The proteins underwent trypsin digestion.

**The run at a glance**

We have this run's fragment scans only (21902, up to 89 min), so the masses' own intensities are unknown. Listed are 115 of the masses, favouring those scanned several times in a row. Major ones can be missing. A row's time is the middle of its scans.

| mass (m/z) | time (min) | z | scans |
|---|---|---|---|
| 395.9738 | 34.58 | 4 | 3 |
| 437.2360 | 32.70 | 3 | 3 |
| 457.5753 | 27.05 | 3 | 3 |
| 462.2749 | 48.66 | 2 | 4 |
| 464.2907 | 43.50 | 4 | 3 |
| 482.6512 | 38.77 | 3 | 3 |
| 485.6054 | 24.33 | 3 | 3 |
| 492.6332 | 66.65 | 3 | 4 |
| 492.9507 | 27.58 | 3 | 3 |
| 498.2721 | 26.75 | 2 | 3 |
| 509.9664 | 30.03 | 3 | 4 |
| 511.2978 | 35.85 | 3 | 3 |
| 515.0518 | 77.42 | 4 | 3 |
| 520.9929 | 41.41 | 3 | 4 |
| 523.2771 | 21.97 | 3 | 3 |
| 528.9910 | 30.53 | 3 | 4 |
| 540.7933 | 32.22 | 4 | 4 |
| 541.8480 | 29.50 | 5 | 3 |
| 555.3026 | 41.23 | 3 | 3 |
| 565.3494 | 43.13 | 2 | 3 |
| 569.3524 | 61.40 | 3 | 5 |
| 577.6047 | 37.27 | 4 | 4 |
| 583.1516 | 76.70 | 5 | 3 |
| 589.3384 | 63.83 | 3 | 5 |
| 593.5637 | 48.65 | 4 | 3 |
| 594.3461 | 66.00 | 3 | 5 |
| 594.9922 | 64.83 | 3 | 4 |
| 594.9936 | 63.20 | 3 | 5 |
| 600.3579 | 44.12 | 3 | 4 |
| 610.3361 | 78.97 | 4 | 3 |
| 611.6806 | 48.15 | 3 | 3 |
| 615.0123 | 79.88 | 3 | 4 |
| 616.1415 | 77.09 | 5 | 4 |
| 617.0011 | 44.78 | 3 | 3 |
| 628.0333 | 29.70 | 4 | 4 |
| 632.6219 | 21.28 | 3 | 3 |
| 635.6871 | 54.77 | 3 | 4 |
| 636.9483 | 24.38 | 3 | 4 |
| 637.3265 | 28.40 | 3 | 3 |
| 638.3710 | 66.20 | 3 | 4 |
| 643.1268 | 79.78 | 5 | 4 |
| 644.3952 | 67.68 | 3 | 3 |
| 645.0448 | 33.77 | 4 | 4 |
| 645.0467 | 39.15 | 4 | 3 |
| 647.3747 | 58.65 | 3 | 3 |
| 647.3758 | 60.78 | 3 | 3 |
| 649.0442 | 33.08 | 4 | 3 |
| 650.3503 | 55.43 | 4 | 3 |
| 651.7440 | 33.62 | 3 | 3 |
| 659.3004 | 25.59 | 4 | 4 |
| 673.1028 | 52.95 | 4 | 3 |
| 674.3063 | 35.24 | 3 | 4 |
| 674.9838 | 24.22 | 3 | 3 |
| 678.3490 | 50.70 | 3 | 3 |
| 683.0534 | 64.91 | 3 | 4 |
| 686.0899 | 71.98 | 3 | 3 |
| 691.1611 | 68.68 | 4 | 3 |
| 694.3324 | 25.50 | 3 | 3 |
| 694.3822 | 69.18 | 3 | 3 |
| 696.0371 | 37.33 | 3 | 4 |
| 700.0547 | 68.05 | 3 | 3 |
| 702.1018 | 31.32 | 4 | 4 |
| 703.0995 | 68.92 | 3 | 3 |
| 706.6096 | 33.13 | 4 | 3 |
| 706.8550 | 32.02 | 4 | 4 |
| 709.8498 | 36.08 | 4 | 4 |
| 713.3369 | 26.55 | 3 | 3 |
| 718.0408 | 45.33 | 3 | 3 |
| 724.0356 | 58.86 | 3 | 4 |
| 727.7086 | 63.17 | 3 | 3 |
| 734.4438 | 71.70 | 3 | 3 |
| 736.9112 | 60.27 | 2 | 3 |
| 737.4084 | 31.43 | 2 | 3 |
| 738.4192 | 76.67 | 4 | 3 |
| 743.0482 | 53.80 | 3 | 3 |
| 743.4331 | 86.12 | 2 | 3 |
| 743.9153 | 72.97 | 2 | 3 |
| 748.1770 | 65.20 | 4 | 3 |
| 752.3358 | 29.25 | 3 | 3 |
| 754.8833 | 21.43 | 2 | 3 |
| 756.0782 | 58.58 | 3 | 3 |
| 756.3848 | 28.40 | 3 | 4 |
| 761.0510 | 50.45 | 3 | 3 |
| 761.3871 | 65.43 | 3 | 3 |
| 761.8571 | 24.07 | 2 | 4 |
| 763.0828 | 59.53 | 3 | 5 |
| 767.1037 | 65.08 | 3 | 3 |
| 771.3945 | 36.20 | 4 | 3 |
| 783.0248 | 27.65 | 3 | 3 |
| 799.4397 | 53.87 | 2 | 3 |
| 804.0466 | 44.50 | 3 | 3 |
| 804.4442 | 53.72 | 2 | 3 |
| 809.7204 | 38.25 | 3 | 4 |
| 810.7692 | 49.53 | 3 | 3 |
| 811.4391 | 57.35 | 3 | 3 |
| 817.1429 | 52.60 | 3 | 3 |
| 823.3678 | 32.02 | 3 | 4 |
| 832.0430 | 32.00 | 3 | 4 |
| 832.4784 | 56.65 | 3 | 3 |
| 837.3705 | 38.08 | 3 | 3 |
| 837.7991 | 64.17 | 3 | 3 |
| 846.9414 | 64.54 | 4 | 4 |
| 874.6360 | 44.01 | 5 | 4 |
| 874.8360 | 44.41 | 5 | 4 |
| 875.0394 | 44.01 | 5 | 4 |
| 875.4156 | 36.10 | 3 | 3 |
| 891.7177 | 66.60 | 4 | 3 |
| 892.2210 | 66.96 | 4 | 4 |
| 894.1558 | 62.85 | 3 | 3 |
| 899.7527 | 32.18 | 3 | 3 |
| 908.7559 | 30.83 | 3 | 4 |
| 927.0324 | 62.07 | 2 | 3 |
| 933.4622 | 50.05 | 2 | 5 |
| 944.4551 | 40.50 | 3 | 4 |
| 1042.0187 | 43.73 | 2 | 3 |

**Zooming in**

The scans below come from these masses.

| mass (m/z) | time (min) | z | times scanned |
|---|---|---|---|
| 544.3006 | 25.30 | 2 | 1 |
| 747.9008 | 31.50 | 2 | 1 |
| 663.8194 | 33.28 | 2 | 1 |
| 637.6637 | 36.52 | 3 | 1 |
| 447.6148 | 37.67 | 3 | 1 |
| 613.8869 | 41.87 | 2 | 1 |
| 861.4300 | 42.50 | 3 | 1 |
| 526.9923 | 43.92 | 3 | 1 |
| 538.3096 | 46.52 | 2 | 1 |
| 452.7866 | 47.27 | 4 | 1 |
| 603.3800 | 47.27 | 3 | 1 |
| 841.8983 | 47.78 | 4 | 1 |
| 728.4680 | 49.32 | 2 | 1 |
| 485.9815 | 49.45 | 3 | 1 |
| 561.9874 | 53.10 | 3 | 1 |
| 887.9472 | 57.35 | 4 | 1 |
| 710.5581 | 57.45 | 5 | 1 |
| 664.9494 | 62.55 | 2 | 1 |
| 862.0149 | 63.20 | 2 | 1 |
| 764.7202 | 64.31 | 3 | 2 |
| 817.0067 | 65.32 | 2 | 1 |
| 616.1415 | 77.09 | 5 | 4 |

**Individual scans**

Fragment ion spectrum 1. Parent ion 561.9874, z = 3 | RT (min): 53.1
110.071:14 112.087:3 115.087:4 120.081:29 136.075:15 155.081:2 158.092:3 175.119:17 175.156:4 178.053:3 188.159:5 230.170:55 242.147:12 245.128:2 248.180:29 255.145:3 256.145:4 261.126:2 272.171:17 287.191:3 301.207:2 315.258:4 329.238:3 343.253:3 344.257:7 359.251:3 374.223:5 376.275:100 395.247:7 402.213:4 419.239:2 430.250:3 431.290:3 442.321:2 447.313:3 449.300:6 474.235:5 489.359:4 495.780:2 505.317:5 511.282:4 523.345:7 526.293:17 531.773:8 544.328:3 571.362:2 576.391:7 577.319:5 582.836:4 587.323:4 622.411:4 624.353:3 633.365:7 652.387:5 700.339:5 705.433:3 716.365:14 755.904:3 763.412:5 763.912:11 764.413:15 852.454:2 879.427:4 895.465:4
Fragment annotation: y1 (376.275) | y2 (523.345) | y3 (622.411) | b1 (301.207) | b2 (430.250) | b3 (577.319) | b7++ (531.773) | y1-NH3 (359.251) | y6-H2O++ (495.780) | imm. R-NH3 (112.087) | imm. F (120.081) | whole tag (230.170)
Best hit: [+229.1629]-AEFVRDDVFK[+229.1629]
Probability: 0.99

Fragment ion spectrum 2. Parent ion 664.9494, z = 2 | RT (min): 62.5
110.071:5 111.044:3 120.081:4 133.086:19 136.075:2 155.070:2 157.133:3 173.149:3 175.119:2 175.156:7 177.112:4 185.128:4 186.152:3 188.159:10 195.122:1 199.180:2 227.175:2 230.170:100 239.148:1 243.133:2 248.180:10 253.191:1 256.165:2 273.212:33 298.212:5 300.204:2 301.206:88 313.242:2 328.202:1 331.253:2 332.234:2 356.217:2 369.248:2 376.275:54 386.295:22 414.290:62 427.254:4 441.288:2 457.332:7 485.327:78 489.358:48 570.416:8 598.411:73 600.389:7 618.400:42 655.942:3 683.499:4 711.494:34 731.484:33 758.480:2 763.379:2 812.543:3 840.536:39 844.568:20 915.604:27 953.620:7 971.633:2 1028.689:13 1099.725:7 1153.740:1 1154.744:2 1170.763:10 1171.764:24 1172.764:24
Fragment annotation: y1 (376.275) | y2 (489.358) | y3 (618.400) | y4 (731.484) | y5 (844.568) | y6 (915.604) | y7 (1028.689) | b1 (301.206) | b2 (414.290) | b3 (485.327) | b4 (598.411) | b5 (711.494) | b6 (840.536) | b7 (953.620) | y3-H2O (600.389) | a1 (273.212) | a2 (386.295) | a3 (457.332) | a4 (570.416) | a5 (683.499) | a6 (812.543) | parent-H2O++ (655.942) | IA-CO internal (157.133) | IA internal (185.128) | LI-CO internal (199.180) | LI internal (227.175) | IE internal (243.133) | IAL internal (298.212) | LIE internal (356.217) | ALIE internal (427.254) | whole tag (230.170)
Best hit: [+229.1629]-AIALIELK[+229.1629]
Probability: 0.99

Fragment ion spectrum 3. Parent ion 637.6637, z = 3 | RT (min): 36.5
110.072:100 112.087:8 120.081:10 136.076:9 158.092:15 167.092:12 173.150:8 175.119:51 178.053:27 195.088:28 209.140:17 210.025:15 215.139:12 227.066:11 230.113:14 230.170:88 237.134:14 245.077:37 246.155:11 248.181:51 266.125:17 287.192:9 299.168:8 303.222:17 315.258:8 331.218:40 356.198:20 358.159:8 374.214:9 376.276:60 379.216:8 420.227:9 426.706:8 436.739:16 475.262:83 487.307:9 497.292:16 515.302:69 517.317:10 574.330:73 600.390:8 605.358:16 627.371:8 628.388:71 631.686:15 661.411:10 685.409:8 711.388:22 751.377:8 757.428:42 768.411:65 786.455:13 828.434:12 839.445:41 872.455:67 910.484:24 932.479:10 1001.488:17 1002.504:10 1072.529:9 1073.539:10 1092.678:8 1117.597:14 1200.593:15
Fragment annotation: y1 (175.119) | y2 (246.155) | y3 (374.214) | y4 (475.262) | y5 (574.330) | y6 (711.388) | y6++ (356.198) | y7 (768.411) | y8 (839.445) | y8++ (420.227) | y9 (910.484) | b1 (331.218) | b3 (515.302) | b4 (628.388) | b5 (757.428) | b6 (872.455) | b7 (1001.488) | b8 (1072.529) | b10 (1200.593) | y1-NH3 (158.092) | y7-NH3 (751.377) | b3-H2O (497.292) | a1 (303.222) | a3 (487.307) | a4 (600.390) | GH-CO internal (167.092) | GH internal (195.088) | HV-CO internal (209.140) | ED-H2O internal (227.066) | TQ internal (230.113) | HV internal (237.134) | ED internal (245.077) | AGH internal (266.125) | LED internal (358.159) | imm. H (110.072) | imm. R-NH3 (112.087) | whole tag (230.170) | b8 isotope (1073.539)
Best hit: [+229.1629]-TPSLEDEAAGHVTQAR
Probability: 0.99

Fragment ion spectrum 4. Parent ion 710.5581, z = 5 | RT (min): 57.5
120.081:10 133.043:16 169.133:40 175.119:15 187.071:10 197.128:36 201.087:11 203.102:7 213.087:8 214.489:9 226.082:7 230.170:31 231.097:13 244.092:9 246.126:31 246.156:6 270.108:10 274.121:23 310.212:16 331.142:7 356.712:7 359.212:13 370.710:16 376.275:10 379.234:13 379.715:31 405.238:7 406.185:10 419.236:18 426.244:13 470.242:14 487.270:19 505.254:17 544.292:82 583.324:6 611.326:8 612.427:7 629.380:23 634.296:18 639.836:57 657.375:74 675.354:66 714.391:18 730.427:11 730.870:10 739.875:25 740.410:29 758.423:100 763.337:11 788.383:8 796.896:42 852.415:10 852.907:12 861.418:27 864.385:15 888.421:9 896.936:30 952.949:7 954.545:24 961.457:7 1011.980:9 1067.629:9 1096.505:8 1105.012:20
Fragment annotation: y1 (175.119) | y2 (246.156) | y3 (406.185) | y4 (505.254) | y5 (634.296) | y6 (763.337) | y7 (864.385) | y8++ (611.326) | y9++ (639.836) | y10++ (675.354) | y11++ (739.875) | y12++ (796.896) | y13++ (861.418) | y14++ (896.936) | y15++ (961.457) | y16++ (1011.980) | y18++ (1105.012) | b1 (359.212) | b2 (487.270) | b3 (544.292) | b4 (657.375) | b5 (758.423) | b7 (954.545) | b8 (1067.629) | y11-H2O++ (730.870) | y12-NH3++ (788.383) | y13-H2O++ (852.415) | y13-NH3++ (852.907) | y14-NH3++ (888.421) | y15-NH3++ (952.949) | y18-NH3++ (1096.505) | b2-NH3 (470.242) | b5-H2O (740.410) | a4 (629.380) | a5 (730.427) | PV-CO internal (169.133) | GE internal (187.071) | PV internal (197.128) | EA internal (201.087) | ET-CO internal (203.102) | ET-H2O internal (213.087) | EN-H2O internal (226.082) | ET internal (231.097) | EN internal (244.092) | LC[+57.0215]-CO internal (246.126) | LC[+57.0215] internal (274.121) | PVL internal (310.212) | C[+57.0215]IG internal (331.142) | PVLC[+57.0215]I internal (583.324) | imm. C(cam) (133.043) | whole tag (230.170)
Best hit: [+229.1629]-EQGLTPVLC[+57.0215]IGETEAENEAGK[+229.1629]TEEVC[+57.0215]AR
Probability: 0.99

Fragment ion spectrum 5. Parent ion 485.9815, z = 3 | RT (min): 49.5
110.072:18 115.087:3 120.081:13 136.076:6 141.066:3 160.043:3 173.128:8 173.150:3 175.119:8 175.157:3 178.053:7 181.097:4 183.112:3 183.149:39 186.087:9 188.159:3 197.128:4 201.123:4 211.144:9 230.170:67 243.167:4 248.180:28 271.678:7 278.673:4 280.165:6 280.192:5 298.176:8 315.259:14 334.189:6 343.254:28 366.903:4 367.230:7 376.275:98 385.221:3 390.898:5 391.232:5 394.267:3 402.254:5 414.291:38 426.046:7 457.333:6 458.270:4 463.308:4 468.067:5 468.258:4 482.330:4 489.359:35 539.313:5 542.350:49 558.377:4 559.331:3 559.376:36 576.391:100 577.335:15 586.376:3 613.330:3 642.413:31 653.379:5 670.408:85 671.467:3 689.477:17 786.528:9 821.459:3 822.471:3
Fragment annotation: y1 (376.275) | y2 (489.359) | y3 (576.391) | y4 (689.477) | y5 (786.528) | b1 (343.254) | b2 (414.291) | b4 (542.350) | b5 (670.408) | y3-H2O (558.377) | y4-H2O (671.467) | b5-NH3 (653.379) | a1 (315.259) | a3 (457.333) | a5 (642.413) | LS-CO internal (173.128) | LS-H2O internal (183.112) | PL-CO internal (183.149) | GQ internal (186.087) | LS internal (201.123) | PL internal (211.144) | PLS-H2O internal (280.165) | PLS internal (298.176) | whole tag (230.170)
Best hit: [+229.1629]-IAAGQPLSIK[+229.1629]
Probability: 0.99

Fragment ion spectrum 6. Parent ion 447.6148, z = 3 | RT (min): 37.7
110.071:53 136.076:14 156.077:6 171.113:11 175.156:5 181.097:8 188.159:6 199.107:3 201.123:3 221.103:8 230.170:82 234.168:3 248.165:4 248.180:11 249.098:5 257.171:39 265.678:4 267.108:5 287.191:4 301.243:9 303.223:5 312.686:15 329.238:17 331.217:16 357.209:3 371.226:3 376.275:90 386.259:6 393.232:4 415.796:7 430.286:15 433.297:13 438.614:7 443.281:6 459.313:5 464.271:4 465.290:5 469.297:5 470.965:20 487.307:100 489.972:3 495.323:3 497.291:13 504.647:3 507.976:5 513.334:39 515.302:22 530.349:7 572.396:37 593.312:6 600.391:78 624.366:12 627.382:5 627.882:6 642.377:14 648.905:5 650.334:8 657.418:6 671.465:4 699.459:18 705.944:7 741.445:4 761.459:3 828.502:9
Fragment annotation: y1 (376.275) | y2 (513.334) | y2++ (257.171) | y3 (642.377) | y4 (741.445) | y4++ (371.226) | b1 (329.238) | b2 (430.286) | b3 (487.307) | b4 (600.391) | b5 (699.459) | b6 (828.502) | y2-H2O (495.323) | y3-H2O (624.366) | y3-H2O++ (312.686) | b3-H2O (469.297) | a1 (301.243) | a3 (459.313) | a4 (572.396) | a5 (671.465) | GI internal (171.113) | EH-H2O internal (249.098) | EH internal (267.108) | imm. H (110.071) | whole tag (230.170)
Best hit: [+229.1629]-VTGIVEHK[+229.1629]
Probability: 0.99

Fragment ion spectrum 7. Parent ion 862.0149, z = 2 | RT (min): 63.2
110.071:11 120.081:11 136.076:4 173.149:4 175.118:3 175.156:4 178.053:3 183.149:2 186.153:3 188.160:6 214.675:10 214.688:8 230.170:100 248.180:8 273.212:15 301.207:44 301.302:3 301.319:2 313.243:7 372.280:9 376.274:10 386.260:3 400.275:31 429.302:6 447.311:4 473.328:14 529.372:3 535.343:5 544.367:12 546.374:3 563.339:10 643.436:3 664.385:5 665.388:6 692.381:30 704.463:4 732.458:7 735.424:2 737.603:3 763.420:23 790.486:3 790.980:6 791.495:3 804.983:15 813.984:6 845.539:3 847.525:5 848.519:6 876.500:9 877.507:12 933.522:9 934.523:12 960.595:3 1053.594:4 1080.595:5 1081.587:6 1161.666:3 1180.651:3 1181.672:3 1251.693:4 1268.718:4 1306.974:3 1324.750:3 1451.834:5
Fragment annotation: y2 (473.328) | y3 (544.367) | y4 (643.436) | y6 (847.525) | y7 (960.595) | b1 (301.207) | b2 (400.275) | b3 (563.339) | b4 (692.381) | b5 (763.420) | b6 (876.500) | b7 (933.522) | b8 (1080.595) | a1 (273.212) | a2 (372.280) | a3 (535.343) | a4 (664.385) | a5 (735.424) | AK[+229.1629] internal (429.302) | imm. F (120.081) | imm. Y (136.076) | whole tag (230.170)
Best hit: [+229.1629]-AVYEAIGFVAK[+229.1629]P
Probability: 0.99

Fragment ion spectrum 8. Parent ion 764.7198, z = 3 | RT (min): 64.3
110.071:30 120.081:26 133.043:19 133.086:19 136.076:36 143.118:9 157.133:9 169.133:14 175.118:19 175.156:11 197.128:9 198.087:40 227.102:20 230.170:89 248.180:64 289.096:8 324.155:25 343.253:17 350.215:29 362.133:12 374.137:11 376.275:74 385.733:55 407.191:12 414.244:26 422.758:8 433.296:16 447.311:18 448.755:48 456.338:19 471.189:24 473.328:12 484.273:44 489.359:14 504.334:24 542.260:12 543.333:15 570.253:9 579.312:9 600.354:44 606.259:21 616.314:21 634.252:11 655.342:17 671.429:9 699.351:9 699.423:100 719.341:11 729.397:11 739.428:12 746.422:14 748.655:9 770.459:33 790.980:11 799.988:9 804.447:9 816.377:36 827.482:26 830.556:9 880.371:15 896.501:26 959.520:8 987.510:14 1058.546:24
Fragment annotation: y7 (880.371) | b3 (543.333) | b4 (600.354) | b5 (699.423) | b6 (770.459) | b7 (827.482) | b8 (987.510) | b9 (1058.546) | y7-CH4SO (816.377) | a5 (671.429) | a8 (959.520) | AGC[+57.0215] internal (289.096) | PPE internal (324.155) | PEM[+15.9949] internal (374.137) | PPEM[+15.9949] internal (471.189) | PPEM[+15.9949]Y internal (634.252) | imm. C(cam) (133.043) | imm. Y (136.076) | whole tag (230.170)
Best hit: [+229.1629]-ELAGVAGC[+57.0215]AVAIAPPEM[+15.9949]YID
Probability: 0.85

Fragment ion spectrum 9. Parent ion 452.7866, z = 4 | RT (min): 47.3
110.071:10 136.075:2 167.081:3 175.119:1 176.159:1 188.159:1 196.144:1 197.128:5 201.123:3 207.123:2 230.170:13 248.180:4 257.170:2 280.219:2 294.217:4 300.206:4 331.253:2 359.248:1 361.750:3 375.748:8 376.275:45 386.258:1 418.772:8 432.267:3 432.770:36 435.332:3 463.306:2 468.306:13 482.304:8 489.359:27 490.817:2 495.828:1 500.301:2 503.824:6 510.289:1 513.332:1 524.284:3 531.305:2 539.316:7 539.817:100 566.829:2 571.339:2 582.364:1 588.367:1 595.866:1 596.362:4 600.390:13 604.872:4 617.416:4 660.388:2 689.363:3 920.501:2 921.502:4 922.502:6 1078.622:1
Fragment annotation: y1 (376.275) | y2 (489.359) | y3 (617.416) | b1++ (294.217) | b2++ (375.748) | b3++ (432.770) | b4++ (482.304) | b5 (1078.622) | b5++ (539.817) | b6++ (596.362) | b7++ (660.388) | y1-NH3 (359.248) | y3-NH3 (600.390) | b5-NH3++ (531.305) | imm. Y (136.075) | whole tag (230.170)
Best hit: [+229.1629]-K[+229.1629]YNVDIQIK[+229.1629]
Probability: 0.99

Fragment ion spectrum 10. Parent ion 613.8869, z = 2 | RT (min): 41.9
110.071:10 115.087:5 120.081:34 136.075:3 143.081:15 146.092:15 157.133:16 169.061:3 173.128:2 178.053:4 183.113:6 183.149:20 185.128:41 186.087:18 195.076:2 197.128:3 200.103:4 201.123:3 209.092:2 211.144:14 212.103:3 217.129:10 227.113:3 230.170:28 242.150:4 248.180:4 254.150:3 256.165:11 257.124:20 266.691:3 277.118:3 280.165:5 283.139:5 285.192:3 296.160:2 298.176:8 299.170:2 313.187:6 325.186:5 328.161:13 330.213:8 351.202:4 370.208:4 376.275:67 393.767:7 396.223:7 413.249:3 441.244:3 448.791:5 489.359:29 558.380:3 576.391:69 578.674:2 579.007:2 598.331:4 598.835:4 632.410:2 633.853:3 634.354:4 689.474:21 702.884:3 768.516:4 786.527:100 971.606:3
Against scan 5, the neutral mass is about 229.16 Da lighter. The peaks in common include scan 5's y1, y2, y3, y4 and y5. Shifted by that mass: scan 5's b2 to 185.128, b4 to 313.187, b5 to 441.244.
Fragment annotation: y1 (376.275) | y2 (489.359) | y3 (576.391) | y4 (689.474) | y5 (786.527) | y5++ (393.767) | y7 (971.606) | b2 (185.128) | b3 (256.165) | b4 (313.187) | b5 (441.244) | y3-H2O (558.380) | y5-H2O (768.516) | y6-H2O++ (448.791) | b7-NH3 (634.354) | a2 (157.133) | a4 (285.192) | a5 (413.249) | AA-CO internal (115.087) | AA internal (143.081) | LS-CO internal (173.128) | LS-H2O internal (183.113) | PL-CO internal (183.149) | GQ internal (186.087) | AAG internal (200.103) | LS internal (201.123) | PL internal (211.144) | AGQ internal (257.124) | PLS-H2O internal (280.165) | GQP internal (283.139) | PLS internal (298.176) | AAGQ internal (328.161) | GQPL internal (396.223) | whole tag (230.170)
Best hit: IAAGQPLSIK[+229.1629]
Probability: 0.99

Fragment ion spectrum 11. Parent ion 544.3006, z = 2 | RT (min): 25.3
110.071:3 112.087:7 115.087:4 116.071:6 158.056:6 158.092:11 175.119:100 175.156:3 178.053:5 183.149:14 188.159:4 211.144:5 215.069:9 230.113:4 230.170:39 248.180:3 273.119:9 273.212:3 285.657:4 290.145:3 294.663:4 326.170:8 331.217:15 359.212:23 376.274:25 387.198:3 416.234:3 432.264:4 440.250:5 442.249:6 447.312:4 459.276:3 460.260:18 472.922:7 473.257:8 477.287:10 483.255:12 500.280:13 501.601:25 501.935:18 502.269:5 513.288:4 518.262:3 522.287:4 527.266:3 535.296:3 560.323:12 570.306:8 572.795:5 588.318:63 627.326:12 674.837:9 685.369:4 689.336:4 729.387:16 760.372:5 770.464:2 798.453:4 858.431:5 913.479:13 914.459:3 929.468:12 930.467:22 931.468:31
Fragment annotation: y1 (175.119) | y2 (290.145) | y4 (500.280) | y6 (729.387) | b1 (359.212) | b2 (460.260) | b3 (588.318) | b4 (685.369) | b5 (798.453) | b6 (913.479) | y1-NH3 (158.092) | y2-NH3 (273.119) | y4-NH3 (483.255) | b2-H2O (442.249) | b3-H2O (570.306) | a1 (331.217) | a2 (432.264) | a3 (560.323) | a5 (770.464) | parent-H2O++ (535.296) | PI-CO internal (183.149) | PI internal (211.144) | TQ internal (230.113) | PID internal (326.170) | TQPI internal (440.250) | imm. R-NH3 (112.087) | whole tag (230.170)
Best hit: [+229.1629]-ETQPIDR
Probability: 0.99

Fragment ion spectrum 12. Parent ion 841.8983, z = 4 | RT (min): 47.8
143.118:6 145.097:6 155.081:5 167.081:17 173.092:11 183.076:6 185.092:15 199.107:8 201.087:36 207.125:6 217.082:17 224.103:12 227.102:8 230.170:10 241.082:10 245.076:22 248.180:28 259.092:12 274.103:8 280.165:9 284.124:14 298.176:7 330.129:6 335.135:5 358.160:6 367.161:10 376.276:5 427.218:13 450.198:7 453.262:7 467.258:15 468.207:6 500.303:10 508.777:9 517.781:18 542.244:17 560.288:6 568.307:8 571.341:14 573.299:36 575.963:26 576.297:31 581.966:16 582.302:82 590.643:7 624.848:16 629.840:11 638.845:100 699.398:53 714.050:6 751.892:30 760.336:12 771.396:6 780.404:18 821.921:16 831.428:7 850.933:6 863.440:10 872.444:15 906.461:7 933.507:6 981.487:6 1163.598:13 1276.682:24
Fragment annotation: y7 (760.336) | b3 (500.303) | b4 (571.341) | b5 (699.398) | b7 (933.507) | b7++ (467.258) | b8++ (517.781) | b9 (1163.598) | b9++ (582.302) | b10 (1276.682) | b10++ (638.845) | b12++ (751.892) | b13++ (780.404) | b17++ (981.487) | y2-H2O (201.087) | b8-H2O++ (508.777) | b9-H2O++ (573.299) | b10-H2O++ (629.840) | b13-H2O++ (771.396) | b14-H2O++ (821.921) | b15-H2O++ (872.444) | TA-CO internal (145.097) | TA-H2O internal (155.081) | PS-H2O internal (167.081) | TA internal (173.092) | PS internal (185.092) | TP internal (199.107) | DT internal (217.082) | PE internal (227.102) | EE-H2O internal (241.082) | ED internal (245.076) | EE internal (259.092) | GDT internal (274.103) | PSL-H2O internal (280.165) | PEG internal (284.124) | PSL internal (298.176) | AEE internal (330.129) | LED internal (358.160) | PSLE internal (427.218) | PSLED internal (542.244) | whole tag (230.170)
Best hit: [+229.1629]-QAAAQPHTEIPEGTTAEEAGIGDTPSLEDEA
Probability: 0.90

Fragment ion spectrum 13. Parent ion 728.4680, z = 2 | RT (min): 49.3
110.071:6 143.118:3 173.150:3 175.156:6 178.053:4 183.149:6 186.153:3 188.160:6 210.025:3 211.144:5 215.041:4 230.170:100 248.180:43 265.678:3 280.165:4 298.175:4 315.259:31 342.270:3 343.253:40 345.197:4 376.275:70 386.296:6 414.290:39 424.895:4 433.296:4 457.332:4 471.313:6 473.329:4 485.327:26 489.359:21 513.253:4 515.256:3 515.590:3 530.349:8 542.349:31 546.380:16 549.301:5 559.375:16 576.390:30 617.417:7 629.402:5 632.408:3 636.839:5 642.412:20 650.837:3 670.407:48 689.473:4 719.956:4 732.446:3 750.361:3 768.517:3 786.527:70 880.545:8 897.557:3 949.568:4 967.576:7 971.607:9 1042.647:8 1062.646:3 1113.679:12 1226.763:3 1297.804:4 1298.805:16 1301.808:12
The same neutral mass as scan 5, in a different charge state and at about the same time. Recurring here: scan 5's b2, b4, b5, y1, y2, y3, y4 and y5.
Fragment annotation: y1 (376.275) | y2 (489.359) | y3 (576.390) | y4 (689.473) | y5 (786.527) | y7 (971.607) | y8 (1042.647) | y9 (1113.679) | b1 (343.253) | b2 (414.290) | b3 (485.327) | b4 (542.349) | b5 (670.407) | b7 (880.545) | b8 (967.576) | y5-H2O (768.517) | y6-NH3 (897.557) | b8-H2O (949.568) | b9-H2O (1062.646) | a1 (315.259) | a2 (386.296) | a3 (457.332) | a5 (642.412) | parent-NH3++ (719.956) | PL-CO internal (183.149) | PL internal (211.144) | PLS-H2O internal (280.165) | PLS internal (298.175) | whole tag (230.170)
Best hit: [+229.1629]-IAAGQPLSIK[+229.1629]
Probability: 0.99

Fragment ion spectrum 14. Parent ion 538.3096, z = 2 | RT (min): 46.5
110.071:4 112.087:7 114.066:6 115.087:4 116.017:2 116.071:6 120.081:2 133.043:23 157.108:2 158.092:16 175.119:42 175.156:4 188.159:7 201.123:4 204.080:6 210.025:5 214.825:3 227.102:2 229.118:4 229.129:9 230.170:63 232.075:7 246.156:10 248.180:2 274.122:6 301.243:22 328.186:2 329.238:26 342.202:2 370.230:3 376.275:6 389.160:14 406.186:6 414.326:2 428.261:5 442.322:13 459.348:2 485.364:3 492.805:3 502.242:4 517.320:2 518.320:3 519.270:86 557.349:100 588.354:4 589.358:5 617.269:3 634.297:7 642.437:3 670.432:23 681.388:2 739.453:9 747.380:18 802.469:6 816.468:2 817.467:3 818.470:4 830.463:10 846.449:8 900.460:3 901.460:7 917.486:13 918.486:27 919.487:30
Fragment annotation: y1 (175.119) | y2 (246.156) | y3 (406.186) | y4 (519.270) | y5 (634.297) | y6 (747.380) | b1 (329.238) | b2 (442.322) | b3 (557.349) | b4 (670.432) | b5 (830.463) | y1-H2O (157.108) | y1-NH3 (158.092) | y2-NH3 (229.129) | y3-NH3 (389.160) | y4-NH3 (502.242) | y5-NH3 (617.269) | a1 (301.243) | a2 (414.326) | a4 (642.437) | a5 (802.469) | LD-CO internal (201.123) | C[+57.0215]A-CO internal (204.080) | LD internal (229.118) | C[+57.0215]A internal (232.075) | IC[+57.0215] internal (274.122) | LDI internal (342.202) | imm. R-NH3 (112.087) | imm. C(cam) (133.043) | whole tag (230.170)
Best hit: [+229.1629]-VLDIC[+57.0215]AR
Probability: 0.99

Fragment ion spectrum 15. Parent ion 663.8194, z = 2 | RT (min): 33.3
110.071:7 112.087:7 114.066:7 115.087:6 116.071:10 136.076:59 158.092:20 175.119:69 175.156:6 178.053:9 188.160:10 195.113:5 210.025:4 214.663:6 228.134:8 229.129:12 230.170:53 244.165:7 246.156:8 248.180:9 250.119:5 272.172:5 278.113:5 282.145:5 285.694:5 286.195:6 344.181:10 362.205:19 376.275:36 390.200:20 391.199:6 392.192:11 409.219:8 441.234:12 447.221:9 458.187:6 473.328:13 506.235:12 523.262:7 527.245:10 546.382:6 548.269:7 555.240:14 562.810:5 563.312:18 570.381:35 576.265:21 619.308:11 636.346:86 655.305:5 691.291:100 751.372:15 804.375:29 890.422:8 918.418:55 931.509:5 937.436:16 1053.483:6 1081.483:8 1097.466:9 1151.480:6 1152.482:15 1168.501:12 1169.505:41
Fragment annotation: y1 (175.119) | y2 (246.156) | y3 (409.219) | y4 (523.262) | y5 (636.346) | y6 (751.372) | y8 (937.436) | b1 (390.200) | b2 (447.221) | b3 (576.265) | b4 (691.291) | b5 (804.375) | b6 (918.418) | b7 (1081.483) | y1-NH3 (158.092) | y2-NH3 (229.129) | y3-NH3 (392.192) | y4-NH3 (506.235) | a1 (362.205) | a3 (548.269) | a6 (890.422) | a7 (1053.483) | parent-NH3++ (655.305) | LN internal (228.134) | NY-CO internal (250.119) | NY internal (278.113) | LNY internal (391.199) | imm. R-NH3 (112.087) | imm. Y (136.076) | whole tag (230.170)
Best hit: [+229.1629]-C[+57.0215]GEDLNYAR
Probability: 0.99

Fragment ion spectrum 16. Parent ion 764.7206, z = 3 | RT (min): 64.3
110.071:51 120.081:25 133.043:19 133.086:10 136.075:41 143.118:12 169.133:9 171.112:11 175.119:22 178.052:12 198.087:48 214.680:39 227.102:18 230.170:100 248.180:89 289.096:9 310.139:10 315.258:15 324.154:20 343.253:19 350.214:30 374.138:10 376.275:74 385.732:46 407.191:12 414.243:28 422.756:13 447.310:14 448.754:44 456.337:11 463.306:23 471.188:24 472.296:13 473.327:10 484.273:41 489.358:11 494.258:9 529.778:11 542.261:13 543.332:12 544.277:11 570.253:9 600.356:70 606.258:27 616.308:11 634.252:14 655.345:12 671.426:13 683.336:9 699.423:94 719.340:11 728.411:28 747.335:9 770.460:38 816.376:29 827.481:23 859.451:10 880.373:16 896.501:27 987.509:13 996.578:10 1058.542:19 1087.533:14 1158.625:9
The same precursor as scan 8 and at about the same time. Recurring here: that scan's b3, b4, b5, b6, b7, b8, b9 and y7.
Fragment annotation: y7 (880.373) | b2 (472.296) | b3 (543.332) | b4 (600.356) | b5 (699.423) | b6 (770.460) | b7 (827.481) | b8 (987.509) | b9 (1058.542) | y7-CH4SO (816.376) | a5 (671.426) | AGC[+57.0215] internal (289.096) | PPE internal (324.154) | PEM[+15.9949] internal (374.138) | PPEM[+15.9949] internal (471.188) | PPEM[+15.9949]Y internal (634.252) | PPEM[+15.9949]YI internal (747.335) | imm. C(cam) (133.043) | imm. Y (136.075) | whole tag (230.170)
Best hit: [+229.1629]-ELAGVAGC[+57.0215]AVAIAPPEM[+15.9949]YID
Probability: 0.85

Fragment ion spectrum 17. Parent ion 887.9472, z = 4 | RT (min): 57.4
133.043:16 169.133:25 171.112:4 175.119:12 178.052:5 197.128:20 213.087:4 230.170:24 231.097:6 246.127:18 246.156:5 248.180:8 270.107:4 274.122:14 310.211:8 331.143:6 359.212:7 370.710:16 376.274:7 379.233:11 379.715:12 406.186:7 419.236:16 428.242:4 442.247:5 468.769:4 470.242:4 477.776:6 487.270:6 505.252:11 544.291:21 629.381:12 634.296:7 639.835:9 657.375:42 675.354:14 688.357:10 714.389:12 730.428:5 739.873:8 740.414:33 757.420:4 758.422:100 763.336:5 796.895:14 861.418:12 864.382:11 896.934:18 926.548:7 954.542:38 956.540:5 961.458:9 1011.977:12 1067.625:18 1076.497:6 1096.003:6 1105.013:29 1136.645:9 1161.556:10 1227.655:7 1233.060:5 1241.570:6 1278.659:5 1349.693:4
The same neutral mass as scan 4, in a different charge state and at about the same time. Shared peaks include scan 4's y10++, y11++, y12++, y13++, y14++, y15++, y16++ and y18++.
Fragment annotation: y1 (175.119) | y2 (246.156) | y3 (406.186) | y4 (505.252) | y5 (634.296) | y6 (763.336) | y7 (864.382) | y9 (1278.659) | y9++ (639.835) | y10 (1349.693) | y10++ (675.354) | y11++ (739.873) | y12++ (796.895) | y13++ (861.418) | y14++ (896.934) | y15++ (961.458) | y16++ (1011.977) | y17++ (1076.497) | y18++ (1105.013) | y19++ (1161.556) | y20++ (1241.570) | b1 (359.212) | b2 (487.270) | b3 (544.291) | b4 (657.375) | b5 (758.422) | b7 (954.542) | b8 (1067.625) | b9 (1227.655) | y18-H2O++ (1096.003) | y20-NH3++ (1233.060) | b2-NH3 (470.242) | b5-H2O (740.414) | a4 (629.381) | a5 (730.428) | a7 (926.548) | PV-CO internal (169.133) | GL internal (171.112) | PV internal (197.128) | ET-H2O internal (213.087) | ET internal (231.097) | LC[+57.0215]-CO internal (246.127) | LC[+57.0215] internal (274.122) | PVL internal (310.211) | C[+57.0215]IG internal (331.143) | imm. C(cam) (133.043) | whole tag (230.170)
Best hit: [+229.1629]-EQGLTPVLC[+57.0215]IGETEAENEAGK[+229.1629]TEEVC[+57.0215]AR
Probability: 0.99

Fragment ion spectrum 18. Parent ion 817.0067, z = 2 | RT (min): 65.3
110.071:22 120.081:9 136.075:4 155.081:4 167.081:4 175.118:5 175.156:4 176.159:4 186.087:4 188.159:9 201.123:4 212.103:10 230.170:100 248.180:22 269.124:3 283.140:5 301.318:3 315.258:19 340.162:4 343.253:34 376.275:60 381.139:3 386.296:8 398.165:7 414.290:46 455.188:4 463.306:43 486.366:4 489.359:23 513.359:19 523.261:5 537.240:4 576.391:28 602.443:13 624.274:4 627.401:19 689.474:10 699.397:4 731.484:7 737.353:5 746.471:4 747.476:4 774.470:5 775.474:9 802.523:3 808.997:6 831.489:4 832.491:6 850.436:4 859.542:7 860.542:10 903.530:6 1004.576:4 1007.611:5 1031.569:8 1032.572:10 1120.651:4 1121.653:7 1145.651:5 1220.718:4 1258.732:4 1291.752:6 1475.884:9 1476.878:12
Fragment annotation: y1 (376.275) | y2 (489.359) | y3 (602.443) | y4 (731.484) | y5 (802.523) | y6 (859.542) | y8 (1120.651) | b1 (343.253) | b2 (414.290) | b3 (513.359) | b4 (627.401) | b5 (774.470) | b6 (831.489) | b8 (1031.569) | a1 (315.258) | a2 (386.296) | a5 (746.471) | imm. F (120.081) | whole tag (230.170)
Best hit: [+229.1629]-LAVNFGAEILK[+229.1629]
Probability: 0.99

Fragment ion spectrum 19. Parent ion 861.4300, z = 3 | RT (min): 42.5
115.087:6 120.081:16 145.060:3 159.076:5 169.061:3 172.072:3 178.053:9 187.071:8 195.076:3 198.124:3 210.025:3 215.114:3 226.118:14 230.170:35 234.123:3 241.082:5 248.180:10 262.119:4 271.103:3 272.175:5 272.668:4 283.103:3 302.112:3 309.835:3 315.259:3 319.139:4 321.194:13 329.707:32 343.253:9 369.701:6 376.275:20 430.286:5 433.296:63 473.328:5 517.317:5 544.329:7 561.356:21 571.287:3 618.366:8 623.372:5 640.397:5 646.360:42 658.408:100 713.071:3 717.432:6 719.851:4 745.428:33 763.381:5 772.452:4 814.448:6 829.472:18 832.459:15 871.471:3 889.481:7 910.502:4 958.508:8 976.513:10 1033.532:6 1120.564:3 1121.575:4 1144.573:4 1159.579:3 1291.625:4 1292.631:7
Fragment annotation: y1 (376.275) | y2 (433.296) | y3 (561.356) | y4 (658.408) | y4++ (329.707) | y5 (772.452) | y6 (829.472) | y7 (958.508) | y9 (1144.573) | b1 (343.253) | b2 (430.286) | b3 (517.317) | b4 (646.360) | b5 (745.428) | b6 (832.459) | b7 (889.481) | b8 (976.513) | b9 (1033.532) | b10 (1120.564) | b12 (1291.625) | y3-NH3 (544.329) | y3-NH3++ (272.668) | y4-H2O (640.397) | y4-NH3++ (321.194) | b6-H2O (814.448) | b7-H2O (871.471) | b11-H2O (1159.579) | a1 (315.259) | a4 (618.366) | a5 (717.432) | SG internal (145.060) | GE-CO internal (159.076) | GE-H2O internal (169.061) | GN internal (172.072) | GE internal (187.071) | PQ-CO internal (198.124) | PQ internal (226.118) | NF-CO internal (234.123) | NF internal (262.119) | GNF internal (319.139) | imm. F (120.081) | whole tag (230.170)
Best hit: [+229.1629]-LSSEVSGSGSGNFGEEGNPQGK[+229.1629]
Probability: 0.99

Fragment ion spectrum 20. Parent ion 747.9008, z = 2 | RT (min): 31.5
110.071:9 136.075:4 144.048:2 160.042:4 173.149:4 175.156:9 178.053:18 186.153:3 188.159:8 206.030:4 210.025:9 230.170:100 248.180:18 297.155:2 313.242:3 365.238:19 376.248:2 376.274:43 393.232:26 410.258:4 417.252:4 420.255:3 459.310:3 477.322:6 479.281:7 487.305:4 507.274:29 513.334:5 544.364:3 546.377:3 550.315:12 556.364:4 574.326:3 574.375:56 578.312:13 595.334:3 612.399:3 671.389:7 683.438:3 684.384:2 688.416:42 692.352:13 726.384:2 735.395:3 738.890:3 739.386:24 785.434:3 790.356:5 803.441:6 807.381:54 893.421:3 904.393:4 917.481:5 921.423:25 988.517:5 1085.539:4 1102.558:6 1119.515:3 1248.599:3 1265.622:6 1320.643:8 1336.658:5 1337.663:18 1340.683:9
Fragment annotation: y1 (376.274) | y2 (477.322) | y3 (574.375) | y4 (688.416) | y5 (803.441) | y6 (917.481) | y7 (988.517) | y8 (1102.558) | b1 (393.232) | b2 (507.274) | b3 (578.312) | b4 (692.352) | b5 (807.381) | b6 (921.423) | b8 (1119.515) | y2-H2O (459.310) | y3-H2O (556.364) | y4-NH3 (671.389) | y5-H2O (785.434) | y8-NH3 (1085.539) | b5-NH3 (790.356) | b6-NH3 (904.393) | a1 (365.238) | a2 (479.281) | a3 (550.315) | parent-H2O++ (738.890) | parent-NH3++ (739.386) | imm. Y (136.075) | whole tag (230.170)
Best hit: [+229.1629]-YNANDNPTK[+229.1629]
Probability: 0.99

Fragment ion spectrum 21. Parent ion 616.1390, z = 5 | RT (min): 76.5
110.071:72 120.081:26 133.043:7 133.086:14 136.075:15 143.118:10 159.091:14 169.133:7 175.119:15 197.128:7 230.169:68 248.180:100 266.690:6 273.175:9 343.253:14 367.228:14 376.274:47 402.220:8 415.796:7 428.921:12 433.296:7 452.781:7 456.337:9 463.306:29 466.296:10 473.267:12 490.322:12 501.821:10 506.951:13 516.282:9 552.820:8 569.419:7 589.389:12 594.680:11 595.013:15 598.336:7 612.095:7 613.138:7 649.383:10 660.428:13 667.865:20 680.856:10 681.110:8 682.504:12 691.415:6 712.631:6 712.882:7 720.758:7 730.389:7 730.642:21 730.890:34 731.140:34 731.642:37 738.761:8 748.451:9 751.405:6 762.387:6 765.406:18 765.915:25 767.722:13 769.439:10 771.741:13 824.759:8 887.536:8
Fragment annotation: no assignments
Best hit: none found

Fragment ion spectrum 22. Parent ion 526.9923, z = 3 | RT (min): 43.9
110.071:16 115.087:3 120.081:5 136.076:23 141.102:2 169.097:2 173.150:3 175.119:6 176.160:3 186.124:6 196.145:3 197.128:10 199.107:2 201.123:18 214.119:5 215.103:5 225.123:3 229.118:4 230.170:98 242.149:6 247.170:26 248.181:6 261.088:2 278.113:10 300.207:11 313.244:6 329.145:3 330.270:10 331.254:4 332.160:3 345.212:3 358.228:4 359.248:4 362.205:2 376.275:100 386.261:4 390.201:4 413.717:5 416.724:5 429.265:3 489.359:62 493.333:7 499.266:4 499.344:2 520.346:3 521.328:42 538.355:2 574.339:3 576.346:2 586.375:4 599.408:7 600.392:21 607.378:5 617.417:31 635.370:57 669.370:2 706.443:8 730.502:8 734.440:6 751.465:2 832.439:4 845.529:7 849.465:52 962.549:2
Compared with scan 9, this peptide measures about 229.16 Da lighter. The peaks in common include that scan's y1, y2 and y3. Moved by the same mass: scan 9's b5 to 849.465.
Fragment annotation: y1 (376.275) | y2 (489.359) | y3 (617.417) | y4 (730.502) | y5 (845.529) | b2 (521.328) | b3 (635.370) | b4 (734.440) | b5 (849.465) | b6 (962.549) | y1-NH3 (359.248) | y3-H2O (599.408) | y3-NH3 (600.392) | b5-NH3 (832.439) | b5-NH3++ (416.724) | a1 (330.270) | a2 (493.333) | a3 (607.378) | a4 (706.443) | NV-CO internal (186.124) | DI-CO internal (201.123) | NV internal (214.119) | VD internal (215.103) | DI internal (229.118) | IQ internal (242.149) | YN internal (278.113) | NVD internal (329.145) | imm. Y (136.076) | whole tag (230.170)
Best hit: K[+229.1629]YNVDIQIK[+229.1629]
Probability: 0.95

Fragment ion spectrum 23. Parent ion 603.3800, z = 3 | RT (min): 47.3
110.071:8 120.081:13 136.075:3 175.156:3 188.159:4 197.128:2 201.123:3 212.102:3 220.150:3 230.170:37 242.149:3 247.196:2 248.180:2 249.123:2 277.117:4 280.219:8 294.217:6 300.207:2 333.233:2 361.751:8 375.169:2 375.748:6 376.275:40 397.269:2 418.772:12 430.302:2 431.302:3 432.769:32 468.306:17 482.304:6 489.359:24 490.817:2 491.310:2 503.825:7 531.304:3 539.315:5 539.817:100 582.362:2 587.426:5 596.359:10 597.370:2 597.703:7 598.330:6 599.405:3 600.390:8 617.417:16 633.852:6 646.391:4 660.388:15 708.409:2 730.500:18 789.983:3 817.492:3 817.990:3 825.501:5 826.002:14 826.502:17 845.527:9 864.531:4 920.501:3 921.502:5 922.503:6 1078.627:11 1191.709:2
Same neutral mass as scan 9, at another charge and at about the same time. The peaks in common include scan 9's b4++, b5, b5++, b6++, b7++, y1, y2 and y3.
Fragment annotation: y1 (376.275) | y2 (489.359) | y3 (617.417) | y4 (730.500) | y5 (845.527) | b1 (587.426) | b1++ (294.217) | b2++ (375.748) | b3 (864.531) | b3++ (432.769) | b4++ (482.304) | b5 (1078.627) | b5++ (539.817) | b6 (1191.709) | b6++ (596.359) | b7++ (660.388) | y3-H2O (599.405) | y3-NH3 (600.390) | b5-NH3++ (531.304) | parent-H2O+++ (597.370) | parent-NH3+++ (597.703) | IQ internal (242.149) | imm. Y (136.075) | whole tag (230.170)
Best hit: [+229.1629]-K[+229.1629]YNVDIQIK[+229.1629]
Probability: 0.99

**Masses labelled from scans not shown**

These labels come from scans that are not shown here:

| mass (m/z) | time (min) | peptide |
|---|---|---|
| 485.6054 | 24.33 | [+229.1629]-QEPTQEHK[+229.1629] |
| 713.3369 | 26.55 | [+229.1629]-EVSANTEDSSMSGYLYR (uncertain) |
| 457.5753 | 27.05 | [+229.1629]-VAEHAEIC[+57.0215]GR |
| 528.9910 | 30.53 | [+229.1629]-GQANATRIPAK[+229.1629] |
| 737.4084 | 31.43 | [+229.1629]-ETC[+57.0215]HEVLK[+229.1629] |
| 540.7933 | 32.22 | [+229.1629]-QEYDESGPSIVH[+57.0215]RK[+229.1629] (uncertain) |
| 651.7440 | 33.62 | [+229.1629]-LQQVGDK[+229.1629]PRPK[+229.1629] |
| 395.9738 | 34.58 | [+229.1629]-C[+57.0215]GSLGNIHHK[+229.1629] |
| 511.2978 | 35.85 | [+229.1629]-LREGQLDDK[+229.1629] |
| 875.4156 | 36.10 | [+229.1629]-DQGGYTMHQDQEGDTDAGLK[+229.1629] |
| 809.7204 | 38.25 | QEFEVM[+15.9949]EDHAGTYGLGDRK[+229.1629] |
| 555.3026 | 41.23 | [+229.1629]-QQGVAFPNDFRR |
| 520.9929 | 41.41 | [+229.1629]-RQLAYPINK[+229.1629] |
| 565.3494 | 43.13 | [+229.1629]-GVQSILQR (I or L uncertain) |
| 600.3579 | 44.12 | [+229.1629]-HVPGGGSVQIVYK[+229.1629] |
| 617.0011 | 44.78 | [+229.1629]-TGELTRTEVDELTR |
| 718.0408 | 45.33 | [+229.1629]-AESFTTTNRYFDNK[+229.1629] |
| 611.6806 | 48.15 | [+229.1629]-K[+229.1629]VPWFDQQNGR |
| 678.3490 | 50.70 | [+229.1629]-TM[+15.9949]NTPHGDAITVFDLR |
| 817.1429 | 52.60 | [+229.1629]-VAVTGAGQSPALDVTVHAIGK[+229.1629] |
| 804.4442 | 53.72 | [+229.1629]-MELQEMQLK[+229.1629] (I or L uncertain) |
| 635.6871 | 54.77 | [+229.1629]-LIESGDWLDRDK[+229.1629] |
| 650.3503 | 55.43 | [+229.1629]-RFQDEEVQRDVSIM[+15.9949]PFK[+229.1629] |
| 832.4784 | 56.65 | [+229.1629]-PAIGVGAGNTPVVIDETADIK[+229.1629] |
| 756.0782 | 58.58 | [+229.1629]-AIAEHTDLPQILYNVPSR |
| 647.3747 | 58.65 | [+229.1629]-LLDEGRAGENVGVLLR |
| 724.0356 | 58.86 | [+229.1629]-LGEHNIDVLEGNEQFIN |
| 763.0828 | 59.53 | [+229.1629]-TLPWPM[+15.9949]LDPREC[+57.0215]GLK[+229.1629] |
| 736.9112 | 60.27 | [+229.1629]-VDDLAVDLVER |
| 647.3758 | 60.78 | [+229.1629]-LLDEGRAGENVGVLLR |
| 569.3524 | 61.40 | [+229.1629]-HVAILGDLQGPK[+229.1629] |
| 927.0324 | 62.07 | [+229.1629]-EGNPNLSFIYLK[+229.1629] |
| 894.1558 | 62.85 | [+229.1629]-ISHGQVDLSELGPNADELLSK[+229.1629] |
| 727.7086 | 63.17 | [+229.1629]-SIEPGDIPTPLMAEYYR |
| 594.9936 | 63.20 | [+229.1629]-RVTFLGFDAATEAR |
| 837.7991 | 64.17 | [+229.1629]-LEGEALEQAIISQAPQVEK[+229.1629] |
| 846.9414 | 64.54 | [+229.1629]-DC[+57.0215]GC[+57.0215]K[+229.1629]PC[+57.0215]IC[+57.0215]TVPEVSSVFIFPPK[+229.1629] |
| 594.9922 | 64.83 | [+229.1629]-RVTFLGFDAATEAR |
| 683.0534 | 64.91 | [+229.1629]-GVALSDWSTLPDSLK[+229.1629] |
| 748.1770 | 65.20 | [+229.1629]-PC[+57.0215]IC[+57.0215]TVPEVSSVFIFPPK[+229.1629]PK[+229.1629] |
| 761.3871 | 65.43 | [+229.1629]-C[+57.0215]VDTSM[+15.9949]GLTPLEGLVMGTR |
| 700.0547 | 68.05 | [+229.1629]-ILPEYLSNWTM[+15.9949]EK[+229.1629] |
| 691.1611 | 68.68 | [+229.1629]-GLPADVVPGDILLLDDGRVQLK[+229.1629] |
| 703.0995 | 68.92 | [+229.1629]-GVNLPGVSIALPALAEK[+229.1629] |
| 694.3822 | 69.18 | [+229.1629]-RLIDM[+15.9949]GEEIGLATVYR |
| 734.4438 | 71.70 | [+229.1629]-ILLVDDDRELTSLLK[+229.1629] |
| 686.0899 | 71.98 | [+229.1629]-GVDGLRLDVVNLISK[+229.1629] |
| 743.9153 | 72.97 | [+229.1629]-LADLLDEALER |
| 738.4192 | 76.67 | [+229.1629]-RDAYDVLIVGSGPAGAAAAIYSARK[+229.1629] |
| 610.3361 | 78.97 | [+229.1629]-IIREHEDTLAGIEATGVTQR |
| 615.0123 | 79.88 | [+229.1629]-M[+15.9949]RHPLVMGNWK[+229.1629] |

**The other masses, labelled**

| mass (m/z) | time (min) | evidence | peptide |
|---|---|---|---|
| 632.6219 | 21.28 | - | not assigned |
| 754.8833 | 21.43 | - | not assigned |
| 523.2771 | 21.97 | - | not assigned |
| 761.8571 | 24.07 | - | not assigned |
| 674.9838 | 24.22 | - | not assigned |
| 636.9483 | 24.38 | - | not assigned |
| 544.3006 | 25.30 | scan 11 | [+229.1629]-ETQPIDR |
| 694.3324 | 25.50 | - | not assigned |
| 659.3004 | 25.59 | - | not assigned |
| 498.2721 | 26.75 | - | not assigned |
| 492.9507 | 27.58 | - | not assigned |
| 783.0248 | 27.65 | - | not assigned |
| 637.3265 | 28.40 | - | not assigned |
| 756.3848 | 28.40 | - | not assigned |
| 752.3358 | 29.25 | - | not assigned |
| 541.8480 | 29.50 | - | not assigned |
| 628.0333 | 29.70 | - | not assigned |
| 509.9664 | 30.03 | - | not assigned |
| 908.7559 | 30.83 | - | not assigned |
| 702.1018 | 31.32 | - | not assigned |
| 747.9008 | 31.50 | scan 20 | [+229.1629]-YNANDNPTK[+229.1629] |
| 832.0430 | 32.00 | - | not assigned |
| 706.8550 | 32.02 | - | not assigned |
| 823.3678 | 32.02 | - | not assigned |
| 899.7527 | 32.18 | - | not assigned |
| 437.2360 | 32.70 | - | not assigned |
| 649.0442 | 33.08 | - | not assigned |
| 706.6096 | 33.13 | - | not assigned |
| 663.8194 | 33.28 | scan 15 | [+229.1629]-C[+57.0215]GEDLNYAR |
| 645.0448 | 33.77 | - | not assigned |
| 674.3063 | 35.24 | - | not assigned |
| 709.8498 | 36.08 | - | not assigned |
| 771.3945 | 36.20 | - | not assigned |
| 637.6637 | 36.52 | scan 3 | [+229.1629]-TPSLEDEAAGHVTQAR |
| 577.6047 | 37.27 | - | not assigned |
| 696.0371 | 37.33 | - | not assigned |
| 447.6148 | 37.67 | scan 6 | [+229.1629]-VTGIVEHK[+229.1629] |
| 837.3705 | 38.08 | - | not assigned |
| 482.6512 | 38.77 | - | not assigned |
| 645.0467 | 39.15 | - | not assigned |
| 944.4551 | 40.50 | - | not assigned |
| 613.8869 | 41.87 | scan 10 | IAAGQPLSIK[+229.1629] |
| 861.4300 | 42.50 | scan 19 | [+229.1629]-LSSEVSGSGSGNFGEEGNPQGK[+229.1629] |
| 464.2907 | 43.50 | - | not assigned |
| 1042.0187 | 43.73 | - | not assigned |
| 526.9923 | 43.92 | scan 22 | K[+229.1629]YNVDIQIK[+229.1629] |
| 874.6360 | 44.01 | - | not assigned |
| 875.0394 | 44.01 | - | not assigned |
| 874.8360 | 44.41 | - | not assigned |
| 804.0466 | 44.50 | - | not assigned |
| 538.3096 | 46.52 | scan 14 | [+229.1629]-VLDIC[+57.0215]AR |
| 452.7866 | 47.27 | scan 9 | [+229.1629]-K[+229.1629]YNVDIQIK[+229.1629] |
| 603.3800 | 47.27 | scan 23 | [+229.1629]-K[+229.1629]YNVDIQIK[+229.1629] |
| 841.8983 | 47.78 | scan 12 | [+229.1629]-QAAAQPHTEIPEGTTAEEAGIGDTPSLEDEA |
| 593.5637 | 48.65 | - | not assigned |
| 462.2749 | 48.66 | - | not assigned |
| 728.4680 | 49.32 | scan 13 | [+229.1629]-IAAGQPLSIK[+229.1629] |
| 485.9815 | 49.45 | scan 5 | [+229.1629]-IAAGQPLSIK[+229.1629] |
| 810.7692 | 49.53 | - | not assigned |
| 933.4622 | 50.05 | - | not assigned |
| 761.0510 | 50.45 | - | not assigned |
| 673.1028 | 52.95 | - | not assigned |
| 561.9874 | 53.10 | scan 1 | [+229.1629]-AEFVRDDVFK[+229.1629] |
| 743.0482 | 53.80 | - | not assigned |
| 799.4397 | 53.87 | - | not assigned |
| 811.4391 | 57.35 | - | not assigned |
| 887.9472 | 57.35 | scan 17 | [+229.1629]-EQGLTPVLC[+57.0215]IGETEAENEAGK[+229.1629]TEEVC[+57.0215]AR |
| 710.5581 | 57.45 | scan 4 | [+229.1629]-EQGLTPVLC[+57.0215]IGETEAENEAGK[+229.1629]TEEVC[+57.0215]AR |
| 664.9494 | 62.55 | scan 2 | [+229.1629]-AIALIELK[+229.1629] |
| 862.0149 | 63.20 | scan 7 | [+229.1629]-AVYEAIGFVAK[+229.1629]P |
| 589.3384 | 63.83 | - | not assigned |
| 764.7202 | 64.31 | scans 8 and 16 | [+229.1629]-ELAGVAGC[+57.0215]AVAIAPPEM[+15.9949]YID |
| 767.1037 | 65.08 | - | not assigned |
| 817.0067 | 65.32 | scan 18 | [+229.1629]-LAVNFGAEILK[+229.1629] |
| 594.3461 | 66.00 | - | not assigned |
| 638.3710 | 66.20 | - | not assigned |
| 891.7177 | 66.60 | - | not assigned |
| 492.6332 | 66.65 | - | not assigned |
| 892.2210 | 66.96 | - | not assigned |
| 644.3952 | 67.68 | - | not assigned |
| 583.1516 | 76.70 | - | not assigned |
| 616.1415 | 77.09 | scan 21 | not assigned |
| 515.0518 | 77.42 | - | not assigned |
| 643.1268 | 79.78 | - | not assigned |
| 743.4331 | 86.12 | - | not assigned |